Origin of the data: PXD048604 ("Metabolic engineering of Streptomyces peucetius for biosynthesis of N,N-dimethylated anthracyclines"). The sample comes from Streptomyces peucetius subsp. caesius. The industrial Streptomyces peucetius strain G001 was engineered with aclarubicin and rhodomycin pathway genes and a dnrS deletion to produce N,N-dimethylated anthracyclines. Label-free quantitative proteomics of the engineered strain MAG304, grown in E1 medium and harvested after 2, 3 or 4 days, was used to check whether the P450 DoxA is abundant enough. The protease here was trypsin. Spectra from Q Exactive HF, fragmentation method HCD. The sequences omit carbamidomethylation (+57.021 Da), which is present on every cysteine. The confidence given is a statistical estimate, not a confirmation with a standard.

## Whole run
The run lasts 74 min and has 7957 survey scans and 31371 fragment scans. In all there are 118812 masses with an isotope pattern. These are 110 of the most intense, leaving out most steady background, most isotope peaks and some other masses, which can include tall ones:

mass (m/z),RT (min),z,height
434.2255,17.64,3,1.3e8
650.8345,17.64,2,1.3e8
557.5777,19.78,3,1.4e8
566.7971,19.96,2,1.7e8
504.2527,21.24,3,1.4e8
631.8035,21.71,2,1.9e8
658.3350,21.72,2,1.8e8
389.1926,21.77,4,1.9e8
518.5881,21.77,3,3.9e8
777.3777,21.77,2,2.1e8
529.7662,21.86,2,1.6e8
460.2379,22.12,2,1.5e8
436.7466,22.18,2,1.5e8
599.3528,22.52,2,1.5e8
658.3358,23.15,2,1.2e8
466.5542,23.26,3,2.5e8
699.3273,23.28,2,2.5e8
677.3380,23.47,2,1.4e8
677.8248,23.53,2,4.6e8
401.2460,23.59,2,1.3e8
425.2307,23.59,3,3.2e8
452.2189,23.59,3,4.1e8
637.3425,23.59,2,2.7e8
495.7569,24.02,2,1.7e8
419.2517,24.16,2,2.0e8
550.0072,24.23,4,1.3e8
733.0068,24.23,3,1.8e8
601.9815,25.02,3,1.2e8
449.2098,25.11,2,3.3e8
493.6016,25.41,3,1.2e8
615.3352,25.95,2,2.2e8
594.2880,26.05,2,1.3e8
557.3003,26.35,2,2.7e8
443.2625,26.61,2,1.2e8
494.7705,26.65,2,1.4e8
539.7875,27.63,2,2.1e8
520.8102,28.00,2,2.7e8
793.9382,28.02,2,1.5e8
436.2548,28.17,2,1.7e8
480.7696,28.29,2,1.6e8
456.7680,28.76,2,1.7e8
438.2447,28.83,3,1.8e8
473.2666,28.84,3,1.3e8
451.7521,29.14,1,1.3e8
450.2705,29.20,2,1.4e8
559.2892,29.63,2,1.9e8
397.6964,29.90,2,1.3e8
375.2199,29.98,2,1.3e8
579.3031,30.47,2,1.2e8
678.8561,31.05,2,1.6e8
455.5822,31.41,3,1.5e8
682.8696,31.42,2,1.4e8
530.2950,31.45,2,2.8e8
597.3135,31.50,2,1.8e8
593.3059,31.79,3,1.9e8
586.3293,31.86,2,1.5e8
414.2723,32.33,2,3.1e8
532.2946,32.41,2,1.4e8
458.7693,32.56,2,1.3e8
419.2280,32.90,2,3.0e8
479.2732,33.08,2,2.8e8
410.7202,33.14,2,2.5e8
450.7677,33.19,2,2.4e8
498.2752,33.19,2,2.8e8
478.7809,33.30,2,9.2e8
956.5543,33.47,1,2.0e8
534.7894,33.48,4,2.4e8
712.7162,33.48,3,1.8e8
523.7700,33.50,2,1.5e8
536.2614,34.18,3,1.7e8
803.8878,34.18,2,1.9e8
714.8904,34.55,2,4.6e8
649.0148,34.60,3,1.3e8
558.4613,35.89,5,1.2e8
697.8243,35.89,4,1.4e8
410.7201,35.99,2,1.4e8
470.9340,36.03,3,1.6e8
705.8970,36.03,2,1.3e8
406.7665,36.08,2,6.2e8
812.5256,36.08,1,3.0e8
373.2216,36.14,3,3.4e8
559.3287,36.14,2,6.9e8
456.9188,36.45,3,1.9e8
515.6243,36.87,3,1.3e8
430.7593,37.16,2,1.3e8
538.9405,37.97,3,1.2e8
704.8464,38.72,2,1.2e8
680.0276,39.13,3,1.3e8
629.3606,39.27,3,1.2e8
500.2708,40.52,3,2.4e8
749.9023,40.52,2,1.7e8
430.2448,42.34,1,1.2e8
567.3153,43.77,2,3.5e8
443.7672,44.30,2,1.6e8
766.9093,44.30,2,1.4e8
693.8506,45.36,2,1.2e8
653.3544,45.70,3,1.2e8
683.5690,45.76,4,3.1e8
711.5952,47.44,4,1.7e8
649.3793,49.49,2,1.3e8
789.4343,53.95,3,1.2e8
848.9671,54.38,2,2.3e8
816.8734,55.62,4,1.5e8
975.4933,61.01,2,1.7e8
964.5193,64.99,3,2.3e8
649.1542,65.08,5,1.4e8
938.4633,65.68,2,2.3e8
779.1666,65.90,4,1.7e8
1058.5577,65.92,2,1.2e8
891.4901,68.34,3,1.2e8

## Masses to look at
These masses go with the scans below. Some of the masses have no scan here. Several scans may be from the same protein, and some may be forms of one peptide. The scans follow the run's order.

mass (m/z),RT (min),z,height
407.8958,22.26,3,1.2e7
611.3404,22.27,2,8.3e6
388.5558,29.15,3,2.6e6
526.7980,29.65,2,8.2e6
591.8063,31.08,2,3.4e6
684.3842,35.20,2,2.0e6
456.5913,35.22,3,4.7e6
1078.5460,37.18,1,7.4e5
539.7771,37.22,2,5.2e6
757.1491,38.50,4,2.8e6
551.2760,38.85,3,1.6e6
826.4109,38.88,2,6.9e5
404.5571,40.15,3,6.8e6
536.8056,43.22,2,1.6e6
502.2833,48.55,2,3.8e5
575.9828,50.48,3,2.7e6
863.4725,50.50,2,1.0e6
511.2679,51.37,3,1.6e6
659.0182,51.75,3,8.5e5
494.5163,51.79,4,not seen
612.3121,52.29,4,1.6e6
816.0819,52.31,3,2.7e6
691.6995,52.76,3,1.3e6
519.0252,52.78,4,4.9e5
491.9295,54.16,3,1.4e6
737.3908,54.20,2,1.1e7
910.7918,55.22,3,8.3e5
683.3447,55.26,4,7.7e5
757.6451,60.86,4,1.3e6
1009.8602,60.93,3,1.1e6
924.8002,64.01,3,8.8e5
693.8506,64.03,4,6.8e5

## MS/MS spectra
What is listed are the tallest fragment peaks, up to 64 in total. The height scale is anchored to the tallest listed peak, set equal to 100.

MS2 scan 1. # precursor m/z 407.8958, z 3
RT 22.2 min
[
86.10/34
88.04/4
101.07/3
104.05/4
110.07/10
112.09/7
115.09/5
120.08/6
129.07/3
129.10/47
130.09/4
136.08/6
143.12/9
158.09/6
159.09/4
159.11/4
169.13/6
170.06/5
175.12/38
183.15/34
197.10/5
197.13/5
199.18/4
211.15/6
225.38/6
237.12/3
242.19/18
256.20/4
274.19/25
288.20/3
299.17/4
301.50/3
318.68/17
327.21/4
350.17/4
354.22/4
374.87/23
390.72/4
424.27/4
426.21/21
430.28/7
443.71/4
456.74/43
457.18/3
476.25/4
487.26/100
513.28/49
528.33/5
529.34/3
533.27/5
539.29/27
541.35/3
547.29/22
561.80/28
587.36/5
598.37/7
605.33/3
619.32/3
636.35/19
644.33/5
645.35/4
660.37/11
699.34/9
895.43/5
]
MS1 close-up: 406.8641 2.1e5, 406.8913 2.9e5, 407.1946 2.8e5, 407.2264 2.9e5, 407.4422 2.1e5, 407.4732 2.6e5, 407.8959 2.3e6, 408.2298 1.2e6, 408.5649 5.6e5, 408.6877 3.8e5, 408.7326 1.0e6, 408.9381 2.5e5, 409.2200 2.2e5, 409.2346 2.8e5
Fragment annotation: y1 +R at 175.12, y4 +PNT at 487.26, y6 +PD at 699.34, y6^2+ at 350.17, y8^2+ +GR at 456.74, y9^2+ +I at 513.28, y10^2+ +P at 561.80, y10^3+ at 374.87, b2 +VP at 197.13, y1-17 at 158.09, y8-17 at 895.43, a2 at 169.13, internal PI-28 at 183.15, internal PI at 211.15, internal IGR at 327.21, internal PIGR at 424.27, internal GRPD at 426.21, internal PIGRPD at 636.35, L/I immonium at 86.10, D immonium at 88.04, R-17 immonium at 112.09
Plausible peptides:
* VPIGRPDPNTR - 99%

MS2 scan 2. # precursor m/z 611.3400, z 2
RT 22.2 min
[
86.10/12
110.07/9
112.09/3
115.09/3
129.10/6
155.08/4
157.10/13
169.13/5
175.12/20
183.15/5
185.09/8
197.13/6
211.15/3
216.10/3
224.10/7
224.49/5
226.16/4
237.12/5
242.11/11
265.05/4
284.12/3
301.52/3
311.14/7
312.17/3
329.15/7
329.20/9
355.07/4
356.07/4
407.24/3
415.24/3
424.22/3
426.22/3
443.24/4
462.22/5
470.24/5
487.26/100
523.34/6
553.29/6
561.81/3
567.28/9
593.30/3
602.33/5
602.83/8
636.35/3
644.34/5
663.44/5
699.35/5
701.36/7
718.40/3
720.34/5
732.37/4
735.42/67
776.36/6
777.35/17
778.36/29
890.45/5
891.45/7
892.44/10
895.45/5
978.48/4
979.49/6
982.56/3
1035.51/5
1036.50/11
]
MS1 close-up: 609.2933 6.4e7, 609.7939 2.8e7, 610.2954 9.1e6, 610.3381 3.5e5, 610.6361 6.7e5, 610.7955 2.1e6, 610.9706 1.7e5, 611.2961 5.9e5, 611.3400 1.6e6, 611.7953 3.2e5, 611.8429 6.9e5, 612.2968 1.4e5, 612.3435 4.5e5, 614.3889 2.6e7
Same neutral mass as scan 1, at another charge and at about the same time. Shared peaks include that scan's b2, y1, y4, y6 and y10^2+.
Fragment annotation: y1 +R at 175.12, y4 +PNT at 487.26, y6 +PD at 699.35, y10^2+ at 561.81, b2 +VP at 197.13, b5 +IGR at 523.34, b7 +PD at 735.42, y4-17 at 470.24, y8-17 at 895.45, y10-17^2+ at 553.29, b7-17 at 718.40, a2 at 169.13, prec-18^2+ at 602.33, prec-17^2+ at 602.83, internal PI-28 at 183.15, internal PI at 211.15, internal NT at 216.10, internal PIGRPD at 636.35, L/I immonium at 86.10, R-17 immonium at 112.09
Plausible peptides:
* VPIGRPDPNTR - 99%

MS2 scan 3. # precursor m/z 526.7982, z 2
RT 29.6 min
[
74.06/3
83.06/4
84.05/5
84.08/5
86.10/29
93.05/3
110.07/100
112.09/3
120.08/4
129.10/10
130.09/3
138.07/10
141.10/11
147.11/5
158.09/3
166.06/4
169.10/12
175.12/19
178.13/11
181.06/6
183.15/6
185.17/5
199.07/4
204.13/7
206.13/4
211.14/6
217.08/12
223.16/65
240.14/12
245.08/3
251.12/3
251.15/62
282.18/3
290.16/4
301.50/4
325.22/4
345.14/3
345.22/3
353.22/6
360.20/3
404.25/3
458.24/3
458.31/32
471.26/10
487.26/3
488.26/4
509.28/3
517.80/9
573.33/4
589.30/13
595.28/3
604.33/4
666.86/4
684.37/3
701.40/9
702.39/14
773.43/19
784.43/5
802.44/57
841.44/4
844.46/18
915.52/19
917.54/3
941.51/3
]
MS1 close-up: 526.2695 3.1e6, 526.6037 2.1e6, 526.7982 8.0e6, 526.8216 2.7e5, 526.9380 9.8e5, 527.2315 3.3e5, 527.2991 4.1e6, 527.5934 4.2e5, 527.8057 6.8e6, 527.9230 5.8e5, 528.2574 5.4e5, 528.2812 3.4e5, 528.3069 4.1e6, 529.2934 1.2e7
Fragment annotation: y1 +R at 175.12, y3 +GI at 345.22, y4 +L at 458.31, y5 +D at 573.33, y6 +Q at 701.40, y7 +T at 802.44, y8 +L at 915.52, b2 +HL at 251.15, b5 +TQD at 595.28, y1-17 at 158.09, y6-17 at 684.37, y7-18 at 784.43, a2 at 223.16, prec-18^2+ at 517.80, T immonium at 74.06, Q-17 immonium at 84.05, L/I immonium at 86.10, H immonium at 110.07, R-17 immonium at 112.09
Plausible peptides:
* HLTQDLGIR - 99%

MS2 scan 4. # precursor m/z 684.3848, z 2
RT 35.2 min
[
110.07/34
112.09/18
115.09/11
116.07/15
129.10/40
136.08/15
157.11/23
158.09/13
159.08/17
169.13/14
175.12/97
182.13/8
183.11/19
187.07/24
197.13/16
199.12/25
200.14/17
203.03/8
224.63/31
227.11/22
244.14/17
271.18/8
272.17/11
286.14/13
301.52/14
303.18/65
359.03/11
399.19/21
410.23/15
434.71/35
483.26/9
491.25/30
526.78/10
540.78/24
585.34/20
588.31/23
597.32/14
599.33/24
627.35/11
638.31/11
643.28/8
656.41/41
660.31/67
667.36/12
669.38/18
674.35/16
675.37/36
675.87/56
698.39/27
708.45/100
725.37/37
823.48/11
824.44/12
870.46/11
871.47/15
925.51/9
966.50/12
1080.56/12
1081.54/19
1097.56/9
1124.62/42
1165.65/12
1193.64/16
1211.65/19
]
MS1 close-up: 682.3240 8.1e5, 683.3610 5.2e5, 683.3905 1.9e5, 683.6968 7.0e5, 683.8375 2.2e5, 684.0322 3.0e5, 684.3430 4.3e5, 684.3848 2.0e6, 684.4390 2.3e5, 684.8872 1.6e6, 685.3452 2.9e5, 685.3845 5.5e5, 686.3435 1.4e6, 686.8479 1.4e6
Fragment annotation: y1 +R at 175.12, y6 at 708.45, y7 +D at 823.48, y10 +PGF at 1124.62, y11 +S at 1211.65, b2 +RS at 244.14, b6 at 660.31, b7^2+ +H at 399.19, b8^2+ +A at 434.71, b9^2+ +L at 491.25, b10 +V at 1080.56, b10^2+ at 540.78, b11 +L at 1193.64, b11^2+ at 597.32, y1-18 at 157.11, y1-17 at 158.09, y2-17 at 271.18, b2-17 at 227.11, b6-17 at 643.28, a11 at 1165.65, prec-18^2+ at 675.37, prec-17^2+ at 675.87, H immonium at 110.07, R-17 immonium at 112.09
Plausible peptides:
* RSPGFDHALVLR - 99%

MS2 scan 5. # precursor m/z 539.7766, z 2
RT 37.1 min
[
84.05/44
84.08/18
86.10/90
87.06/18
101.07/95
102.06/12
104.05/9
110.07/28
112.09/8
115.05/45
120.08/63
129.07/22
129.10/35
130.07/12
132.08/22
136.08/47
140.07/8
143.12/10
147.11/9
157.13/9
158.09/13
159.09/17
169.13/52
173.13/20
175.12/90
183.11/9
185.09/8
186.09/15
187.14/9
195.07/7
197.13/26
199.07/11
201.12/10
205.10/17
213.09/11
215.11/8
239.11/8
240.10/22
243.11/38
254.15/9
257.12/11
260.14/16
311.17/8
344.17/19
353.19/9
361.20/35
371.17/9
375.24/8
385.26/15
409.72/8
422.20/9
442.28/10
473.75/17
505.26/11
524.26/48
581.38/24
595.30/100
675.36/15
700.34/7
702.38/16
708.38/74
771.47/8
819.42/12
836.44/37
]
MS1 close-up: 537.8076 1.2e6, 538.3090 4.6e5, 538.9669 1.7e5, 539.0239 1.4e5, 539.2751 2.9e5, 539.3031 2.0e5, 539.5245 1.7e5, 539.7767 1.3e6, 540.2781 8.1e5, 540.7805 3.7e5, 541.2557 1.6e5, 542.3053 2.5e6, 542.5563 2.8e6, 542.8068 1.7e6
Fragment annotation: y1 +R at 175.12, y2 +W at 361.20, y3 +Y at 524.26, y4 +A at 595.30, y5 +L at 708.38, y6 +Q at 836.44, b2 +GG at 115.05, b3 +Q at 243.11, b4 +Q at 371.17, y1-17 at 158.09, y2-17 at 344.17, y6-17 at 819.42, b7-18 at 700.34, a2 at 87.06, a3 at 215.11, internal GQ at 186.09, internal QQ at 257.12, Q-17 immonium at 84.05, L/I immonium at 86.10, Q immonium at 101.07, R-17 immonium at 112.09, Y immonium at 136.08, W immonium at 159.09
Plausible peptides:
* GGQQLAYWR - 99%

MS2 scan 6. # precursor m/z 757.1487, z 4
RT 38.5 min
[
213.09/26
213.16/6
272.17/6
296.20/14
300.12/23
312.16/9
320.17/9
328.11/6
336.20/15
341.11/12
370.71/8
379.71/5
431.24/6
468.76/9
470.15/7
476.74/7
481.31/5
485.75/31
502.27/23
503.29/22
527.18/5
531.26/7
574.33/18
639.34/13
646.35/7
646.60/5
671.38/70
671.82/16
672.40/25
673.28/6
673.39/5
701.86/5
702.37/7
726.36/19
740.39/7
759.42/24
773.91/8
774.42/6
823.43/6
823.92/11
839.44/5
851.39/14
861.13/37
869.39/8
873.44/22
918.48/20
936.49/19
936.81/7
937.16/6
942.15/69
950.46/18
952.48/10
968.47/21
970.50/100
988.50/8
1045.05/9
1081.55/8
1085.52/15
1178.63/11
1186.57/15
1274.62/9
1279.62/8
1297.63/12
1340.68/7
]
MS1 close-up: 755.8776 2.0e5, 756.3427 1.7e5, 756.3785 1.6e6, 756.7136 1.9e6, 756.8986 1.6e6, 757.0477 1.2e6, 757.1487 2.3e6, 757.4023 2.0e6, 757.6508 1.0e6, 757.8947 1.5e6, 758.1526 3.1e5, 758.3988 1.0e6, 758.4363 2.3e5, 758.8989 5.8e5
Fragment annotation: no assignments
Plausible peptides: unidentified

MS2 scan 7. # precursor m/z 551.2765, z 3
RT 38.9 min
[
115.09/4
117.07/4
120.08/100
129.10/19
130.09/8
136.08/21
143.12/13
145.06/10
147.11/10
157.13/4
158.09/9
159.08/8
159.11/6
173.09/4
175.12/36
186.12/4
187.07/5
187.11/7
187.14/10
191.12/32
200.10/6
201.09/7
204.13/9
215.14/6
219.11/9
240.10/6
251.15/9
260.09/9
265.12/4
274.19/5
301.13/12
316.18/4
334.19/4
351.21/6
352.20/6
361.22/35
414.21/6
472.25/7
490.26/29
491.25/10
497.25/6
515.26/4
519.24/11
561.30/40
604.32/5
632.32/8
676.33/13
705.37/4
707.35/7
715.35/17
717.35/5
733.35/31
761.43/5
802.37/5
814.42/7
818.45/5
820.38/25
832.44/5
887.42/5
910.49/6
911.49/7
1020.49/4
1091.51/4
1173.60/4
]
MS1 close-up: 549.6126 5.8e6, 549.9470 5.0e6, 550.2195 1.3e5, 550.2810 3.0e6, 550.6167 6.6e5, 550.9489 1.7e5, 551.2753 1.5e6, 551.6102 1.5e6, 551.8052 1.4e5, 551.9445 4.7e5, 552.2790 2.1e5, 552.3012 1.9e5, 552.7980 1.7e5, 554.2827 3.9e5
Fragment annotation: y1 +R at 175.12, y2 +V at 274.19, y3 +S at 361.22, y4 +E at 490.26, y5 +A at 561.30, y6 +D at 676.33, y8 +SG at 820.38, y10 +TV at 1020.49, y13^2+ +YHL at 717.35, b2 +AF at 219.11, b4 +YH at 519.24, b5 +L at 632.32, b7 +TV at 832.44, b10 +SGD at 1091.51, y1-17 at 158.09, y4-18 at 472.25, y8-18 at 802.37, b6-18 at 715.35, b7-18 at 814.42, a2 at 191.12, a5 at 604.32, internal SG-28 at 117.07, internal SG at 145.06, internal DA-28 at 159.08, internal VS-28 at 159.11, internal AE-28 at 173.09, internal DA at 187.07, internal VS at 187.11, internal LT-28 at 187.14, internal AE at 201.09, internal LT at 215.14, internal HL at 251.15, internal SGD at 260.09, internal YH at 301.13, internal HLT-18 at 334.19, internal HLT at 352.20, internal YHL at 414.21, internal YHLT at 515.26, F immonium at 120.08, Y immonium at 136.08
Plausible peptides:
* AFYHLTVSGDAESVR - 99%

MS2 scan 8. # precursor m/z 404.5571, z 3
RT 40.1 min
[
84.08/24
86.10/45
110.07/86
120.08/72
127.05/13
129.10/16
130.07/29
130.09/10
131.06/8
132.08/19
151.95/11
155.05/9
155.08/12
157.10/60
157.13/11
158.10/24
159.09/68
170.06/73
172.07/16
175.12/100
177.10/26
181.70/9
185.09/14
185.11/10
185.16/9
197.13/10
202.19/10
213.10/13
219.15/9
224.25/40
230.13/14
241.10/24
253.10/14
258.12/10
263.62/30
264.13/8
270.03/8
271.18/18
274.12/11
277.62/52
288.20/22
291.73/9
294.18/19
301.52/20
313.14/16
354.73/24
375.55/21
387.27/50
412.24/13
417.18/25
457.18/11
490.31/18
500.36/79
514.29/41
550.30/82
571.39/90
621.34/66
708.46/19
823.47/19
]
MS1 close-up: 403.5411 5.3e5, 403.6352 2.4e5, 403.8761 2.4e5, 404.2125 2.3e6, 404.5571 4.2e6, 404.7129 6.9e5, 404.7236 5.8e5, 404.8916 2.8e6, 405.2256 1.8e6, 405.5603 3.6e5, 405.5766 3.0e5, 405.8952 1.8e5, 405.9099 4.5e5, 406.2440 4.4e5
Against scan 4, this peptide measures about 156.11 Da lighter. Shared peaks include scan 4's y1, y6 and y7.
Fragment annotation: y1 +R at 175.12, y2 +L at 288.20, y3 +V at 387.27, y4 +L at 500.36, y5 +A at 571.39, y6 +H at 708.46, y6^2+ at 354.73, y7 +D at 823.47, y7^2+ at 412.24, y9^2+ +GF at 514.29, y10^3+ +P at 375.55, b2 +SP at 185.09, y1-17 at 158.10, y2-17 at 271.18, a2 at 157.10, internal PG at 155.08, internal DH at 253.10, internal PGFD at 417.18, internal GFDH at 457.18, L/I immonium at 86.10, H immonium at 110.07, F immonium at 120.08
Plausible peptides:
* SPGFDHALVLR - 99%

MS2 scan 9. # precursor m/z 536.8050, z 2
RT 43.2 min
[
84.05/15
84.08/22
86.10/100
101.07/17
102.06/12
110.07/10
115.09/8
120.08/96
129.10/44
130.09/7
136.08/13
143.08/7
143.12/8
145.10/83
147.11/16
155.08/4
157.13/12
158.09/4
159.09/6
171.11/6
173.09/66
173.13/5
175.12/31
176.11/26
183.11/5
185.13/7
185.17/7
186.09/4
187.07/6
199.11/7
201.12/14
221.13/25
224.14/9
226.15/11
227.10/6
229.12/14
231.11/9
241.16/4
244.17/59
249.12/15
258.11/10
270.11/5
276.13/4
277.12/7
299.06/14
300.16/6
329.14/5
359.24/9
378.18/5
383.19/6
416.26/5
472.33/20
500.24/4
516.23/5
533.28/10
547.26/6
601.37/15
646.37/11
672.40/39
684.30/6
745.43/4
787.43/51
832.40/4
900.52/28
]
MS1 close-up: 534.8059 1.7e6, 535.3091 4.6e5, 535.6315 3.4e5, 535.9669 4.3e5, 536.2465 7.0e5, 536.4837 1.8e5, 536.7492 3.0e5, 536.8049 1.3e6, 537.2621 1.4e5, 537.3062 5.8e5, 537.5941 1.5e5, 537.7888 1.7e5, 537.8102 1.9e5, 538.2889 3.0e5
Fragment annotation: y1 +R at 175.12, y3 +AI at 359.24, y4 +L at 472.33, y5 +E at 601.37, y6 +A at 672.40, y7 +D at 787.43, y8 +L at 900.52, b2 +TA at 173.09, y1-17 at 158.09, b2-18 at 155.08, b4-18 at 383.19, a2 at 145.10, internal AL-28 at 157.13, internal AL at 185.13, internal DA at 187.07, internal LD-28 at 201.12, internal LD at 229.12, internal ALD at 300.16, E-18 immonium at 84.05, L/I immonium at 86.10, E immonium at 102.06
Plausible peptides:
* TALDAELAIR - 99%

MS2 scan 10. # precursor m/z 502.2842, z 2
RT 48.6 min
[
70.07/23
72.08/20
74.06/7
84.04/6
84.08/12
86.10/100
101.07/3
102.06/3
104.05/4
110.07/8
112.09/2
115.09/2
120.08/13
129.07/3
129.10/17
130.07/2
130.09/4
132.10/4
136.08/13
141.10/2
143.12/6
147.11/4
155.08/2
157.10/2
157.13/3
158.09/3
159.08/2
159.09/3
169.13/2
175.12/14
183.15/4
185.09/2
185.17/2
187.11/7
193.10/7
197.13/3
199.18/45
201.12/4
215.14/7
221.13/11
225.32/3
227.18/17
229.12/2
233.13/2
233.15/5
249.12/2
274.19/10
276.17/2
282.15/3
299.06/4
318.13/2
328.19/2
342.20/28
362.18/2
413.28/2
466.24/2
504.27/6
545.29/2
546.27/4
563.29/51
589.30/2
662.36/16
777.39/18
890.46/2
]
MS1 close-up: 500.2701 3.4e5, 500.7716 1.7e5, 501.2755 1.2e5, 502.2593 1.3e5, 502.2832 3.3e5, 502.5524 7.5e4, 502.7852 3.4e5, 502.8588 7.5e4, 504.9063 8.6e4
Fragment annotation: y1 +R at 175.12, y4 +SFG at 466.24, y5 +P at 563.29, y5^2+ at 282.15, y6 +V at 662.36, y7 +D at 777.39, b2 +LL at 227.18, b3 +D at 342.20, y1-17 at 158.09, y3-17 at 362.18, y5-17 at 546.27, a2 at 199.18, internal PS-28 at 157.10, internal VP-28 at 169.13, internal PS at 185.09, internal VP at 197.13, internal LD-28 at 201.12, internal LD at 229.12, internal LDV at 328.19, P immonium at 70.07, V immonium at 72.08, L/I immonium at 86.10, R-17 immonium at 112.09, F immonium at 120.08
Plausible peptides:
* LLDVPSFGR - 99%

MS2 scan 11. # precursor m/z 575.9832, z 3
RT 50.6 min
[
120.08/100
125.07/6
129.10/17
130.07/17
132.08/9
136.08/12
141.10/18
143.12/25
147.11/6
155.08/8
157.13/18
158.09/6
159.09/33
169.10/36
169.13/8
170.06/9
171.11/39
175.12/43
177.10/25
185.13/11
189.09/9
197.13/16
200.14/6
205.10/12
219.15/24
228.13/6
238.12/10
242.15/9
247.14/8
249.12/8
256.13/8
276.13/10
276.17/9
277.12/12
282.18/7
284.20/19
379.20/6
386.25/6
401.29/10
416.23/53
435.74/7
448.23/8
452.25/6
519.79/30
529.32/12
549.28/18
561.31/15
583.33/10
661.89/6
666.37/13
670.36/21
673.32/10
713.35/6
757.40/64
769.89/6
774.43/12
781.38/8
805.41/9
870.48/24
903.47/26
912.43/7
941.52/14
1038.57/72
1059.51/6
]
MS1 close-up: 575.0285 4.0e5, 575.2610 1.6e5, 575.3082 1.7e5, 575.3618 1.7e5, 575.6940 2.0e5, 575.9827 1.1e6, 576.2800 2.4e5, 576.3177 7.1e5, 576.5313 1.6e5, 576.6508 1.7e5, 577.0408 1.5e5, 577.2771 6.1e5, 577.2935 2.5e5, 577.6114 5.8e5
Fragment annotation: y1 +R at 175.12, y2 +T at 276.17, y5 +GHL at 583.33, y6 +S at 670.36, y7 +S at 757.40, y7^2+ at 379.20, y8 +I at 870.48, y8^2+ at 435.74, y9 +A at 941.52, y10 +P at 1038.57, y10^2+ at 519.79, b2 +LG at 171.11, b3 +L at 284.20, y1-17 at 158.09, a2 at 143.12, internal PA-28 at 141.10, internal LA-28 at 157.13, internal PA at 169.10, internal GF-28 at 177.10, internal LA at 185.13, internal GF at 205.10, internal GLA at 242.15, internal FE-28 at 249.12, internal AGF at 276.13, internal FE at 277.12, internal PAI at 282.18, F immonium at 120.08
Plausible peptides:
* LGLAGFEPAISSGHLTR - 99%

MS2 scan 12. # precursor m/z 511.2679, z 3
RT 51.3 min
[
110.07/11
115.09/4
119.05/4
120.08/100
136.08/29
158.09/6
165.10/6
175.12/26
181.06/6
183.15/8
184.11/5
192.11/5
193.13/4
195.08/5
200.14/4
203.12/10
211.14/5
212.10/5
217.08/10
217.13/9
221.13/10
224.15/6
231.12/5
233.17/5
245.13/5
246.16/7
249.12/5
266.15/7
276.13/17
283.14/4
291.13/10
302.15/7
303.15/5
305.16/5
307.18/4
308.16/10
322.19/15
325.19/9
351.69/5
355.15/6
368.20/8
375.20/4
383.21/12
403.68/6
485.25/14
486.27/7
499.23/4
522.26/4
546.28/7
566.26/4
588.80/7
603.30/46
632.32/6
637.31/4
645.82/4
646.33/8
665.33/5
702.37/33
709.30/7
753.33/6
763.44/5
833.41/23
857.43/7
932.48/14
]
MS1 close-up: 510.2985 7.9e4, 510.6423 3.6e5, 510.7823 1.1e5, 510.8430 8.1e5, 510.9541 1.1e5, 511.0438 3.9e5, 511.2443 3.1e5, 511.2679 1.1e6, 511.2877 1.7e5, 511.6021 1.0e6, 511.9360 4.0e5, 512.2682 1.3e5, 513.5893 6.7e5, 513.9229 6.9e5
Fragment annotation: y1 +R at 175.12, y2 +A at 246.16, y3 +H at 383.21, y3^2+ at 192.11, y4 +Y at 546.28, y5 +G at 603.30, y5^2+ at 302.15, y6 +V at 702.37, y6^2+ at 351.69, y7 +M at 833.41, y8 +V at 932.48, b2 +NP at 212.10, b3 +L at 325.19, y1-17 at 158.09, y9-17^2+ at 522.26, b2-17 at 195.08, b3-18 at 307.18, b3-17 at 308.16, a2 at 184.11, internal PL-28 at 183.15, internal VM-28 at 203.12, internal PL at 211.14, internal VM at 231.12, internal FQ at 276.13, internal FQV at 375.20, internal PLFQ at 486.27, H immonium at 110.07, F immonium at 120.08, Y immonium at 136.08
Plausible peptides:
* NPLFQVMVGYHAR - 99%

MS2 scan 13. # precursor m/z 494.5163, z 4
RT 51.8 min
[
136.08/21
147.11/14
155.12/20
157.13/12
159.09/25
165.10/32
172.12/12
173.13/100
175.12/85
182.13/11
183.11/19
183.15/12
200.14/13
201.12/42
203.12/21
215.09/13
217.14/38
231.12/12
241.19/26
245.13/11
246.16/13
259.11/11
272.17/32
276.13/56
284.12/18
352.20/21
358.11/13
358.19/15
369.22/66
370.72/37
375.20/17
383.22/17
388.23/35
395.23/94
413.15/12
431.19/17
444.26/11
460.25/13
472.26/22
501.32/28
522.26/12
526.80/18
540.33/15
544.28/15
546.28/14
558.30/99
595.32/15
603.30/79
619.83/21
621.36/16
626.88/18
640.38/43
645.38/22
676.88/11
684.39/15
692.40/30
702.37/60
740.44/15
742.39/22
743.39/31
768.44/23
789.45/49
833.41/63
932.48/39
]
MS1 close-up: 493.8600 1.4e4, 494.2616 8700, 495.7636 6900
Relative to scan 12, this peptide measures about 443.25 Da heavier. Recurring here: that scan's y1, y2, y3, y4, y5, y6, y7 and y8. Moved by the same mass: that scan's b3 to 768.44 (b7 here).
Fragment annotation: y1 +R at 175.12, y2 +A at 246.16, y3 +H at 383.22, y4 +Y at 546.28, y5 +G at 603.30, y6 +V at 702.37, y7 +M at 833.41, y8 +V at 932.48, b2 +SL at 201.12, b4 +SR at 444.26, b5 +N at 558.30, b7 +PL at 768.44, y9-17^2+ at 522.26, b2-18 at 183.11, a2 at 173.13, a7 at 740.44, internal SRN at 358.19, internal FQV at 375.20, Y immonium at 136.08
Plausible peptides:
* SLSRNPLFQVMVGYHAR - 99%

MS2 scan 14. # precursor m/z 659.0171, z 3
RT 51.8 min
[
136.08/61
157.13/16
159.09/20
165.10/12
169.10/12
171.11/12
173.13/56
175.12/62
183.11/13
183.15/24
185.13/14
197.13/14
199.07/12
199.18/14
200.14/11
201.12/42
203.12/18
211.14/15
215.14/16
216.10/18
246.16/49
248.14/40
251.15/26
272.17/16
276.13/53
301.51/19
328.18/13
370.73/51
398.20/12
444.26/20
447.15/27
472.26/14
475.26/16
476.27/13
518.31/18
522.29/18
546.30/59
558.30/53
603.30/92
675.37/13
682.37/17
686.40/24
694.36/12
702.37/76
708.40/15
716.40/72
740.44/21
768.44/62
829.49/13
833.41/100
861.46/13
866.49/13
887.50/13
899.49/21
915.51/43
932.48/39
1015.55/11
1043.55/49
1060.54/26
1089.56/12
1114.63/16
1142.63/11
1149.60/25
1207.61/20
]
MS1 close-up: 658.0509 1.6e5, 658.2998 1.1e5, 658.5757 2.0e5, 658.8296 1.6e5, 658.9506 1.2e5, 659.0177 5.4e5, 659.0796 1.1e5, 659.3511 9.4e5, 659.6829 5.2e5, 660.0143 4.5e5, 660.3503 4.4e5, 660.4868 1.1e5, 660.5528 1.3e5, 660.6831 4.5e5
The same neutral mass as scan 13, in a different charge state and at about the same time. Shared peaks include that scan's b5, b7, y1, y2, y5, y6, y7 and y8.
Fragment annotation: y1 +R at 175.12, y2 +A at 246.16, y5 +GYH at 603.30, y6 +V at 702.37, y7 +M at 833.41, y8 +V at 932.48, y9 +Q at 1060.54, y10 +F at 1207.61, b2 +SL at 201.12, b4 +SR at 444.26, b5 +N at 558.30, b6^2+ +P at 328.18, b7 +L at 768.44, b8 +F at 915.51, b9^2+ +Q at 522.29, b10 +V at 1142.63, b2-18 at 183.11, a2 at 173.13, a7 at 740.44, internal PL-28 at 183.15, internal PL at 211.14, internal FQ-28 at 248.14, internal FQ at 276.13, Y immonium at 136.08
Plausible peptides:
* SLSRNPLFQVMVGYHAR - 99%

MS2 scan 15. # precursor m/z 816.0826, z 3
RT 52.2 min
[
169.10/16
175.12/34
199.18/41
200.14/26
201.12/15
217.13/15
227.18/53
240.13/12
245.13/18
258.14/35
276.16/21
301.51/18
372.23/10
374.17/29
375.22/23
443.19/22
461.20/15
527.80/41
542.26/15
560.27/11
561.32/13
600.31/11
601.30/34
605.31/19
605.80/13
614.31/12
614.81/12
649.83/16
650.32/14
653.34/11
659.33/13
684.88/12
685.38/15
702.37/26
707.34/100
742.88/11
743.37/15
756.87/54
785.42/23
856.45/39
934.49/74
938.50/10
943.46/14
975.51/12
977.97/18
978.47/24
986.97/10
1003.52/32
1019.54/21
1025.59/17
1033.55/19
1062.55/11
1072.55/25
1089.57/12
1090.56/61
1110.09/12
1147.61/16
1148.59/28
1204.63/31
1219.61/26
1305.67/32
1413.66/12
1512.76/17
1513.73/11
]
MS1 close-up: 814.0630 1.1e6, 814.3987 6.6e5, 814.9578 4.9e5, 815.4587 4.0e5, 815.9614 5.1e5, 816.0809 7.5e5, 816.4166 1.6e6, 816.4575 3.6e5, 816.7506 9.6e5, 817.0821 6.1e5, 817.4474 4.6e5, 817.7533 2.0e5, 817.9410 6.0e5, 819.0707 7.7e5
Fragment annotation: y2 +EK at 276.16, y3 +V at 375.22, y5 +SV at 561.32, y8 +PFE at 934.49, y9 +V at 1033.55, y10 +D at 1148.59, y11 +A at 1219.61, b5 at 601.30, b7 +LA at 785.42, b8 +A at 856.45, b9 +F at 1003.52, b10 +S at 1090.56, b11^2+ +H at 614.31, b12^2+ +A at 649.83, b13 +D at 1413.66, b13^2+ at 707.34, b14 +V at 1512.76, b14^2+ at 756.87, b17^2+ +PFE at 943.46, b18^2+ +S at 986.97, y2-18 at 258.14, b10-18 at 1072.55, b11-18^2+ at 605.31, b11-17^2+ at 605.80, b18-18^2+ at 977.97, b18-17^2+ at 978.47, internal PF-28 at 217.13, internal PF at 245.13, internal PFE at 374.17, internal PFES at 461.20, internal PFESV at 560.27, b11^2+ 13C at 614.81
Plausible peptides:
* VRETDLAAFSHADVPFESVVEK - 99%

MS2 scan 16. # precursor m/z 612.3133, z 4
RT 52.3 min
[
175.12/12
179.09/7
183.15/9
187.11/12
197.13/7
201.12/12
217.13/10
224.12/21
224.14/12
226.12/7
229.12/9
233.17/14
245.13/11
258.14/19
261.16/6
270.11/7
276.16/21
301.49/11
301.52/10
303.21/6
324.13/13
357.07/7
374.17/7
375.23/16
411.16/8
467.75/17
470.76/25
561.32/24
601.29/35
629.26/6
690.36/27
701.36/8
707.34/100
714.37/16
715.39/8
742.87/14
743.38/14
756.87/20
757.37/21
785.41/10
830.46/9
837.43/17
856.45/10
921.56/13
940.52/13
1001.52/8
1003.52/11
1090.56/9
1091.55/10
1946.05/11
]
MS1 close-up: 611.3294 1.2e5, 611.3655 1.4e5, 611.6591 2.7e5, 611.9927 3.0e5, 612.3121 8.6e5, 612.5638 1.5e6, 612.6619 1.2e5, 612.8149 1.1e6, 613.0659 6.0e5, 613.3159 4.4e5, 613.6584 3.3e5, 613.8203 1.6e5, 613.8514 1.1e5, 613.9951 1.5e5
Same neutral mass as scan 15, in a different charge state and at about the same time. The peaks in common include that scan's b8, b9, b10, b13^2+, b14^2+, y2, y3 and y5.
Fragment annotation: y2 +EK at 276.16, y3 +V at 375.23, y5 +SV at 561.32, y6 +E at 690.36, y7 +F at 837.43, y8^2+ +P at 467.75, b5 at 601.29, b6 +L at 714.37, b7 +A at 785.41, b8 +A at 856.45, b9 +F at 1003.52, b10 +S at 1090.56, b13^2+ +HAD at 707.34, b14^2+ +V at 756.87, y2-18 at 258.14, internal SV at 187.11, internal VP at 197.13, internal DL-28 at 201.12, internal PF-28 at 217.13, internal DL at 229.12, internal PF at 245.13, internal HAD at 324.13, internal PFE at 374.17, internal SHAD at 411.16, b14^2+ 13C at 757.37
Plausible peptides:
* VRETDLAAFSHADVPFESVVEK - 99%

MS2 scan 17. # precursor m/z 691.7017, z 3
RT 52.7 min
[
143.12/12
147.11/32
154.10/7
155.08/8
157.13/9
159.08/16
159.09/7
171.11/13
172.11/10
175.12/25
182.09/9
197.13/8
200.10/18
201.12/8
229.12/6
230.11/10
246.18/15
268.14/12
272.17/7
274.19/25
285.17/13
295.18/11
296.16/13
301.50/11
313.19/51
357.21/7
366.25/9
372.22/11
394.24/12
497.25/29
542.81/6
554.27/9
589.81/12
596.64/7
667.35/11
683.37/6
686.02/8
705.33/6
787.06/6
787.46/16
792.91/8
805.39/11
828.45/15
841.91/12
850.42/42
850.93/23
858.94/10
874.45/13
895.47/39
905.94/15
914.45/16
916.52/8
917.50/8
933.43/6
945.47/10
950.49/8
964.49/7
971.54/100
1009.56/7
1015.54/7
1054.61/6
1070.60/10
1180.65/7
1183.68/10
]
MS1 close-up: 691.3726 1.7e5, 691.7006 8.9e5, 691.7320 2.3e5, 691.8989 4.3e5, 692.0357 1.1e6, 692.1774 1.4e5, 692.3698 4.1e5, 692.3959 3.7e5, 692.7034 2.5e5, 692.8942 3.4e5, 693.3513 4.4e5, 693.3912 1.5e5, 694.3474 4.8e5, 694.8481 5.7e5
Fragment annotation: y1 +K at 147.11, y2 +V at 246.18, y10^2+ at 589.81, b2 +QR at 285.17, b4 +PD at 497.25, b5 +G at 554.27, b6 +L at 667.35, b8 +LD at 895.47, b14^2+ at 792.91, b15^2+ +D at 850.42, b16^2+ +Q at 914.45, y3-17 at 357.21, y17-17^2+ at 964.49, b2-17 at 268.14, b15-17^2+ at 841.91, b16-17^2+ at 905.94, prec-17^3+ at 686.02
Plausible peptides:
* QRPDGLLDFLGRTDDQVK - 90%

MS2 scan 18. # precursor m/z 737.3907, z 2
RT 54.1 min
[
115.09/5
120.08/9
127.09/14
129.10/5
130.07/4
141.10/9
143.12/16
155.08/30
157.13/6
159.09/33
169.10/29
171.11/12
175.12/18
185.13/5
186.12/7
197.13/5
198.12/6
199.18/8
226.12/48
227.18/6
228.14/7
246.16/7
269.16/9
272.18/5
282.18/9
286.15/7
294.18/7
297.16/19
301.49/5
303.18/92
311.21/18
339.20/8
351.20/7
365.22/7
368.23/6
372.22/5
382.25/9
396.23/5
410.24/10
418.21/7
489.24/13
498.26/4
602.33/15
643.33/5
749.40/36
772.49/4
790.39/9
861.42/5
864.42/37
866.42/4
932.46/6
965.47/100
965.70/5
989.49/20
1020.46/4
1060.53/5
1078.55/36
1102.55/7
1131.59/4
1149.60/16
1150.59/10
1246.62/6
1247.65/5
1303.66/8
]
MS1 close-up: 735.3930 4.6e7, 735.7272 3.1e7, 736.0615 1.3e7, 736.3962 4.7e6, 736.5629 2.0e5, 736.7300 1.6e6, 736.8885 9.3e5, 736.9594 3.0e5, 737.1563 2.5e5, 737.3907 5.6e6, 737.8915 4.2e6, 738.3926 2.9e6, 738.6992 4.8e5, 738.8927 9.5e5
Fragment annotation: y1 +R at 175.12, y2 +Q at 303.18, y3 +D at 418.21, y4 +A at 489.24, y5 +L at 602.33, y6 +F at 749.40, y7 +D at 864.42, y8 +T at 965.47, y9 +L at 1078.55, y10 +A at 1149.60, y12 +GP at 1303.66, b2 +VA at 171.11, b3 +G at 228.14, b5 +PA at 396.23, y2-17 at 286.15, y9-18 at 1060.53, y12-18^2+ at 643.33, a2 at 143.12, a5 at 368.23, internal GP-28 at 127.09, internal PA-28 at 141.10, internal GP at 155.08, internal AL-28 at 157.13, internal PA at 169.10, internal AL at 185.13, internal AGP at 226.12, internal PAL at 282.18, internal AGPA at 297.16, internal GPAL at 339.20, internal PALTD at 498.26, F immonium at 120.08
Plausible peptides:
* VAGPALTDFLADQR - 99%

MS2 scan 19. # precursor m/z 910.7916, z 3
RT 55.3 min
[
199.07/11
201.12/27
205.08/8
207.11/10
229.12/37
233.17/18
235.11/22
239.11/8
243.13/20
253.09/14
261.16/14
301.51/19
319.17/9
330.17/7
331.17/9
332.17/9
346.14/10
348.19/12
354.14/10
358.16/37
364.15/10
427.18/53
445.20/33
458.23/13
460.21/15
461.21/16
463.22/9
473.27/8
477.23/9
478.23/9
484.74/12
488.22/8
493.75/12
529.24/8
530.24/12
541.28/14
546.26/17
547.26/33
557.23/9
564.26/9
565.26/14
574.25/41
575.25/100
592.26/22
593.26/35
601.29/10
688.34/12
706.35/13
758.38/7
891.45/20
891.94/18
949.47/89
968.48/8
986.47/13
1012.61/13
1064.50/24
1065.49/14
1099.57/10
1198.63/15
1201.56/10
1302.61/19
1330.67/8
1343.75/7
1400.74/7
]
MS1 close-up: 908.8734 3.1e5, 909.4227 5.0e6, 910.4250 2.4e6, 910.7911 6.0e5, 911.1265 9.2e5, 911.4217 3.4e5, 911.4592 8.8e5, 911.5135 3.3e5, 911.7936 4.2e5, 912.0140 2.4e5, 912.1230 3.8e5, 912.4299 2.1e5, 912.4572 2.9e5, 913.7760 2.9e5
Fragment annotation: y9 at 949.47, y10 +D at 1064.50, y11 +H at 1201.56, y11^2+ at 601.29, y12 +T at 1302.61, b4 at 458.23, b9 at 986.47, b9^2+ at 493.75, b10 +I at 1099.57, b11 +V at 1198.63, b16^2+ at 891.45, y5-18 at 593.26, b9-18 at 968.48, b9-18^2+ at 484.74, b10-18^2+ at 541.28, internal MVT at 332.17, internal THD at 354.14, internal DEL at 358.16
Plausible peptides:
* RSVDELGQTIVMVTHDPVAASYADR - 90%

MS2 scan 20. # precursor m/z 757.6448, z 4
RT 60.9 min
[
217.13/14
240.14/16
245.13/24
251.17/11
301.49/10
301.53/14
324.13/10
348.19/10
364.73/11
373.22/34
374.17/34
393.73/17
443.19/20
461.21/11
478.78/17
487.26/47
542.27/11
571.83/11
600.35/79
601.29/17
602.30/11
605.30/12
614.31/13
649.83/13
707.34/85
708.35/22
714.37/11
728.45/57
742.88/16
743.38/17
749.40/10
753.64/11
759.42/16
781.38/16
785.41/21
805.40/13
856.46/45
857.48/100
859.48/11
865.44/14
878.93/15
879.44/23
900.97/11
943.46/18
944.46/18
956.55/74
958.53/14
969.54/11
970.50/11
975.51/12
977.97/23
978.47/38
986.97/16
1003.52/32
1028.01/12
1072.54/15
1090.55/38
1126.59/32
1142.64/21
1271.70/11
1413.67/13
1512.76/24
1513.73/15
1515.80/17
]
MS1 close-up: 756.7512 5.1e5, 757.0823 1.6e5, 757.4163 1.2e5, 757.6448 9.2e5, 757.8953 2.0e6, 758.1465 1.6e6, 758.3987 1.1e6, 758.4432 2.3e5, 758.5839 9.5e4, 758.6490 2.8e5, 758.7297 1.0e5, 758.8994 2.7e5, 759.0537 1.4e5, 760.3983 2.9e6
Compared with scan 15, the neutral mass is about 581.32 Da heavier. The peaks in common include scan 15's b10, b11^2+, b12^2+, b13, b13^2+, b14, b17^2+ and b18^2+. Moved by the same mass: that scan's y2 to 857.48 (y7 here), y3 to 956.55 (y8 here), y5 to 1142.64 (y10 here), y8 to 1515.80 (y13 here).
Fragment annotation: y3 +PTR at 373.22, y4 +N at 487.26, y5 +L at 600.35, y6 +K at 728.45, y6^2+ at 364.73, y7 +E at 857.48, y8 +V at 956.55, y8^2+ at 478.78, y10 +SV at 1142.64, y10^2+ at 571.83, y11 +E at 1271.70, y13 +PF at 1515.80, y16^2+ +ADV at 900.97, b5 at 601.29, b6 +L at 714.37, b7 +A at 785.41, b8 +A at 856.46, b9 +F at 1003.52, b10 +S at 1090.55, b11^2+ +H at 614.31, b12^2+ +A at 649.83, b13 +D at 1413.67, b13^2+ at 707.34, b14 +V at 1512.76, b15^2+ +P at 805.40, b16^2+ +F at 878.93, b17^2+ +E at 943.46, b18^2+ +S at 986.97, y13-18^2+ at 749.40, b10-18 at 1072.54, b11-18^2+ at 605.30, b18-18^2+ at 977.97, b18-17^2+ at 978.47, b19-17^2+ at 1028.01, internal PF-28 at 217.13, internal PF at 245.13, internal HAD at 324.13, internal PFE at 374.17
Plausible peptides:
* VRETDLAAFSHADVPFESVVEKLNPTR - 99%

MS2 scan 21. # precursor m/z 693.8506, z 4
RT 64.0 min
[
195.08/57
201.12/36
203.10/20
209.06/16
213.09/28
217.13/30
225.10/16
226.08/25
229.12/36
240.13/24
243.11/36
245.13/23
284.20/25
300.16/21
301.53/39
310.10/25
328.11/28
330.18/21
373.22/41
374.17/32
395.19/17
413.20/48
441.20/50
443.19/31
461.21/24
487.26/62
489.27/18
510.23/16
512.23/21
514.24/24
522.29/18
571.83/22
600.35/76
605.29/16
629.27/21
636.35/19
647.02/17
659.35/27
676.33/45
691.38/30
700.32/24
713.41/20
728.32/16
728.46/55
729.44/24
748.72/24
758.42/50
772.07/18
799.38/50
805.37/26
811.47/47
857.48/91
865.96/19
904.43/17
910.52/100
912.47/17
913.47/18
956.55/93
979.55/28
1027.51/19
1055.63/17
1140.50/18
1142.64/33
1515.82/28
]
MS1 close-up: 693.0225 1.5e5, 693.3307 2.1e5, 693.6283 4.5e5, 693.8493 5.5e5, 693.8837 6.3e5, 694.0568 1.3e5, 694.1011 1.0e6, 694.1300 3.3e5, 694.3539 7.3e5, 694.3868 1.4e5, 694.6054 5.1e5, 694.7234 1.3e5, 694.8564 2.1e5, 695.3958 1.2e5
Relative to scan 20, the neutral mass is about 255.18 Da lighter. Shared peaks include that scan's y3, y4, y5, y7, y8, y10, y10^2+ and y13.
Fragment annotation: y3 +PTR at 373.22, y4 +N at 487.26, y5 +L at 600.35, y7 +EK at 857.48, y8 +V at 956.55, y9 +V at 1055.63, y10 +S at 1142.64, y10^2+ at 571.83, y11^2+ +E at 636.35, y13 +PF at 1515.82, y13^2+ at 758.42, y21^3+ at 772.07, b2-18 at 213.09, b3-18 at 328.11, b4-18 at 441.20, b5-18 at 512.23, b11-18 at 1140.50, a2 at 203.10, internal DLA at 300.16, internal PFE at 374.17, internal PFES at 461.21
Plausible peptides:
* ETDLAAFSHADVPFESVVEKLNPTR - 90%

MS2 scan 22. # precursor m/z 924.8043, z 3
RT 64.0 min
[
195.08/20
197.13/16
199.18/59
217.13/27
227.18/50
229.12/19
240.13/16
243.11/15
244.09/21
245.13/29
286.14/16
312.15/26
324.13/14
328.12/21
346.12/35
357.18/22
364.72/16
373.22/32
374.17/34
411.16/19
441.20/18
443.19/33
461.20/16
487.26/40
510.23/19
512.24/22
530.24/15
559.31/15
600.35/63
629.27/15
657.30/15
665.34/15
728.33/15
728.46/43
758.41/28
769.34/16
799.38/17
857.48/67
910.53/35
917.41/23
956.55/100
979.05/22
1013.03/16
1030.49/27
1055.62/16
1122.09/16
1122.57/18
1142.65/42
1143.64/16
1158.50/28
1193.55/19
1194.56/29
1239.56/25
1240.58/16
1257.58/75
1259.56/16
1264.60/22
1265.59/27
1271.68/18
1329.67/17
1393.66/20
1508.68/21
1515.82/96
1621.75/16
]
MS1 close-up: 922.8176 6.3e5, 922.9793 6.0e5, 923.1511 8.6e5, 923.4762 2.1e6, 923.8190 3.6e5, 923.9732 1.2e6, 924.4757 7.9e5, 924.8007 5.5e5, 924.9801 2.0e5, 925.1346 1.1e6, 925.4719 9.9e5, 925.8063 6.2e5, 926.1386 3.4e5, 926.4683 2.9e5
Same neutral mass as scan 21, in a different charge state and at about the same time. The peaks in common include scan 21's y4, y5, y7, y8, y9, y10, y13 and y13^2+.
Fragment annotation: y3 +PTR at 373.22, y4 +N at 487.26, y5 +L at 600.35, y6^2+ +K at 364.72, y7 +E at 857.48, y8 +V at 956.55, y9 +V at 1055.62, y10 +S at 1142.65, y11 +E at 1271.68, y13 +PF at 1515.82, y13^2+ at 758.41, y18^2+ at 1013.03, y20^2+ +AF at 1122.09, b3 +ETD at 346.12, b5 +LA at 530.24, b11 at 1158.50, b12 +V at 1257.58, b3-18 at 328.12, b4-18 at 441.20, b5-18 at 512.24, b12-18 at 1239.56, internal VP at 197.13, internal PF-28 at 217.13, internal DL at 229.12, internal PF at 245.13, internal ADV at 286.14, internal DVP at 312.15, internal HAD at 324.13, internal PFE at 374.17, internal SHAD at 411.16, internal PFES at 461.20
Plausible peptides:
* ETDLAAFSHADVPFESVVEKLNPTR - 99%

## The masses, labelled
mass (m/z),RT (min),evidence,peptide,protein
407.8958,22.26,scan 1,VPIGRPDPNTR,Amino acid adenylation domain-containing protein (A0ABY6IFC3)
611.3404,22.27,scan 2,VPIGRPDPNTR,Amino acid adenylation domain-containing protein (A0ABY6IFC3)
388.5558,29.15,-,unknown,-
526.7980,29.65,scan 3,HLTQDLGIR,-
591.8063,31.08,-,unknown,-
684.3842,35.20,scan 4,RSPGFDHALVLR,Amino acid adenylation domain-containing protein (A0ABY6IFC3)
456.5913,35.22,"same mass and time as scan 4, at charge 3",RSPGFDHALVLR,Amino acid adenylation domain-containing protein (A0ABY6IFC3)
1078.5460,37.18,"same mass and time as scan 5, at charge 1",GGQQLAYWR,Amino acid adenylation domain-containing protein (A0ABY6IFC3)
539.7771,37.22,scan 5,GGQQLAYWR,Amino acid adenylation domain-containing protein (A0ABY6IFC3)
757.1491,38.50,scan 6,unknown,-
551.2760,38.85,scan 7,AFYHLTVSGDAESVR,-
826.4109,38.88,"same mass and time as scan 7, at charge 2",AFYHLTVSGDAESVR,-
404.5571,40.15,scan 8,SPGFDHALVLR,Amino acid adenylation domain-containing protein (A0ABY6IFC3)
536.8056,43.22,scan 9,TALDAELAIR,Amino acid adenylation domain-containing protein (A0ABY6IFC3)
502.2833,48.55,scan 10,LLDVPSFGR,-
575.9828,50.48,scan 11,LGLAGFEPAISSGHLTR,-
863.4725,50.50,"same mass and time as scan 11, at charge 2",LGLAGFEPAISSGHLTR,-
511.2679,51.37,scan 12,NPLFQVMVGYHAR,Amino acid adenylation domain-containing protein (A0ABY6IFC3)
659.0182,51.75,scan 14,SLSRNPLFQVMVGYHAR,Amino acid adenylation domain-containing protein (A0ABY6IFC3)
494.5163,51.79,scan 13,SLSRNPLFQVMVGYHAR,Amino acid adenylation domain-containing protein (A0ABY6IFC3)
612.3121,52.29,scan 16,VRETDLAAFSHADVPFESVVEK,Amino acid adenylation domain-containing protein (A0ABY6IFC3)
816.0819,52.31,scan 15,VRETDLAAFSHADVPFESVVEK,Amino acid adenylation domain-containing protein (A0ABY6IFC3)
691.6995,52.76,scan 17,QRPDGLLDFLGRTDDQVK,Amino acid adenylation domain-containing protein (A0ABY6IFC3)
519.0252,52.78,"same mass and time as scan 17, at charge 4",QRPDGLLDFLGRTDDQVK,Amino acid adenylation domain-containing protein (A0ABY6IFC3)
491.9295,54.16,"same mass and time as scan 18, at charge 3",VAGPALTDFLADQR,Amino acid adenylation domain-containing protein (A0ABY6IFC3)
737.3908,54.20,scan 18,VAGPALTDFLADQR,Amino acid adenylation domain-containing protein (A0ABY6IFC3)
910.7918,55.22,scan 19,RSVDELGQTIVMVTHDPVAASYADR,-
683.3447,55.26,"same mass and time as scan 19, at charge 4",RSVDELGQTIVMVTHDPVAASYADR,-
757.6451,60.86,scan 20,VRETDLAAFSHADVPFESVVEKLNPTR,Amino acid adenylation domain-containing protein (A0ABY6IFC3)
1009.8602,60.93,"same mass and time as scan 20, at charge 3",VRETDLAAFSHADVPFESVVEKLNPTR,Amino acid adenylation domain-containing protein (A0ABY6IFC3)
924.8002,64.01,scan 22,ETDLAAFSHADVPFESVVEKLNPTR,Amino acid adenylation domain-containing protein (A0ABY6IFC3)
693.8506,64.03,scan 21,ETDLAAFSHADVPFESVVEKLNPTR,Amino acid adenylation domain-containing protein (A0ABY6IFC3)

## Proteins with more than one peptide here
- Scans 1, 2, 4, 5, 8, 9, 12, 13, 14, 15, 16, 17, 18, 20, 21 and 22: 12 peptides of Amino acid adenylation domain-containing protein (OGH68_30815, A0ABY6IFC3). These scans cover residues 3037-3054, 3209-3218, 3565-3608, 3942-3955, 4031-4041, 4329-4340 and 4491-4499 of its 4747 residues.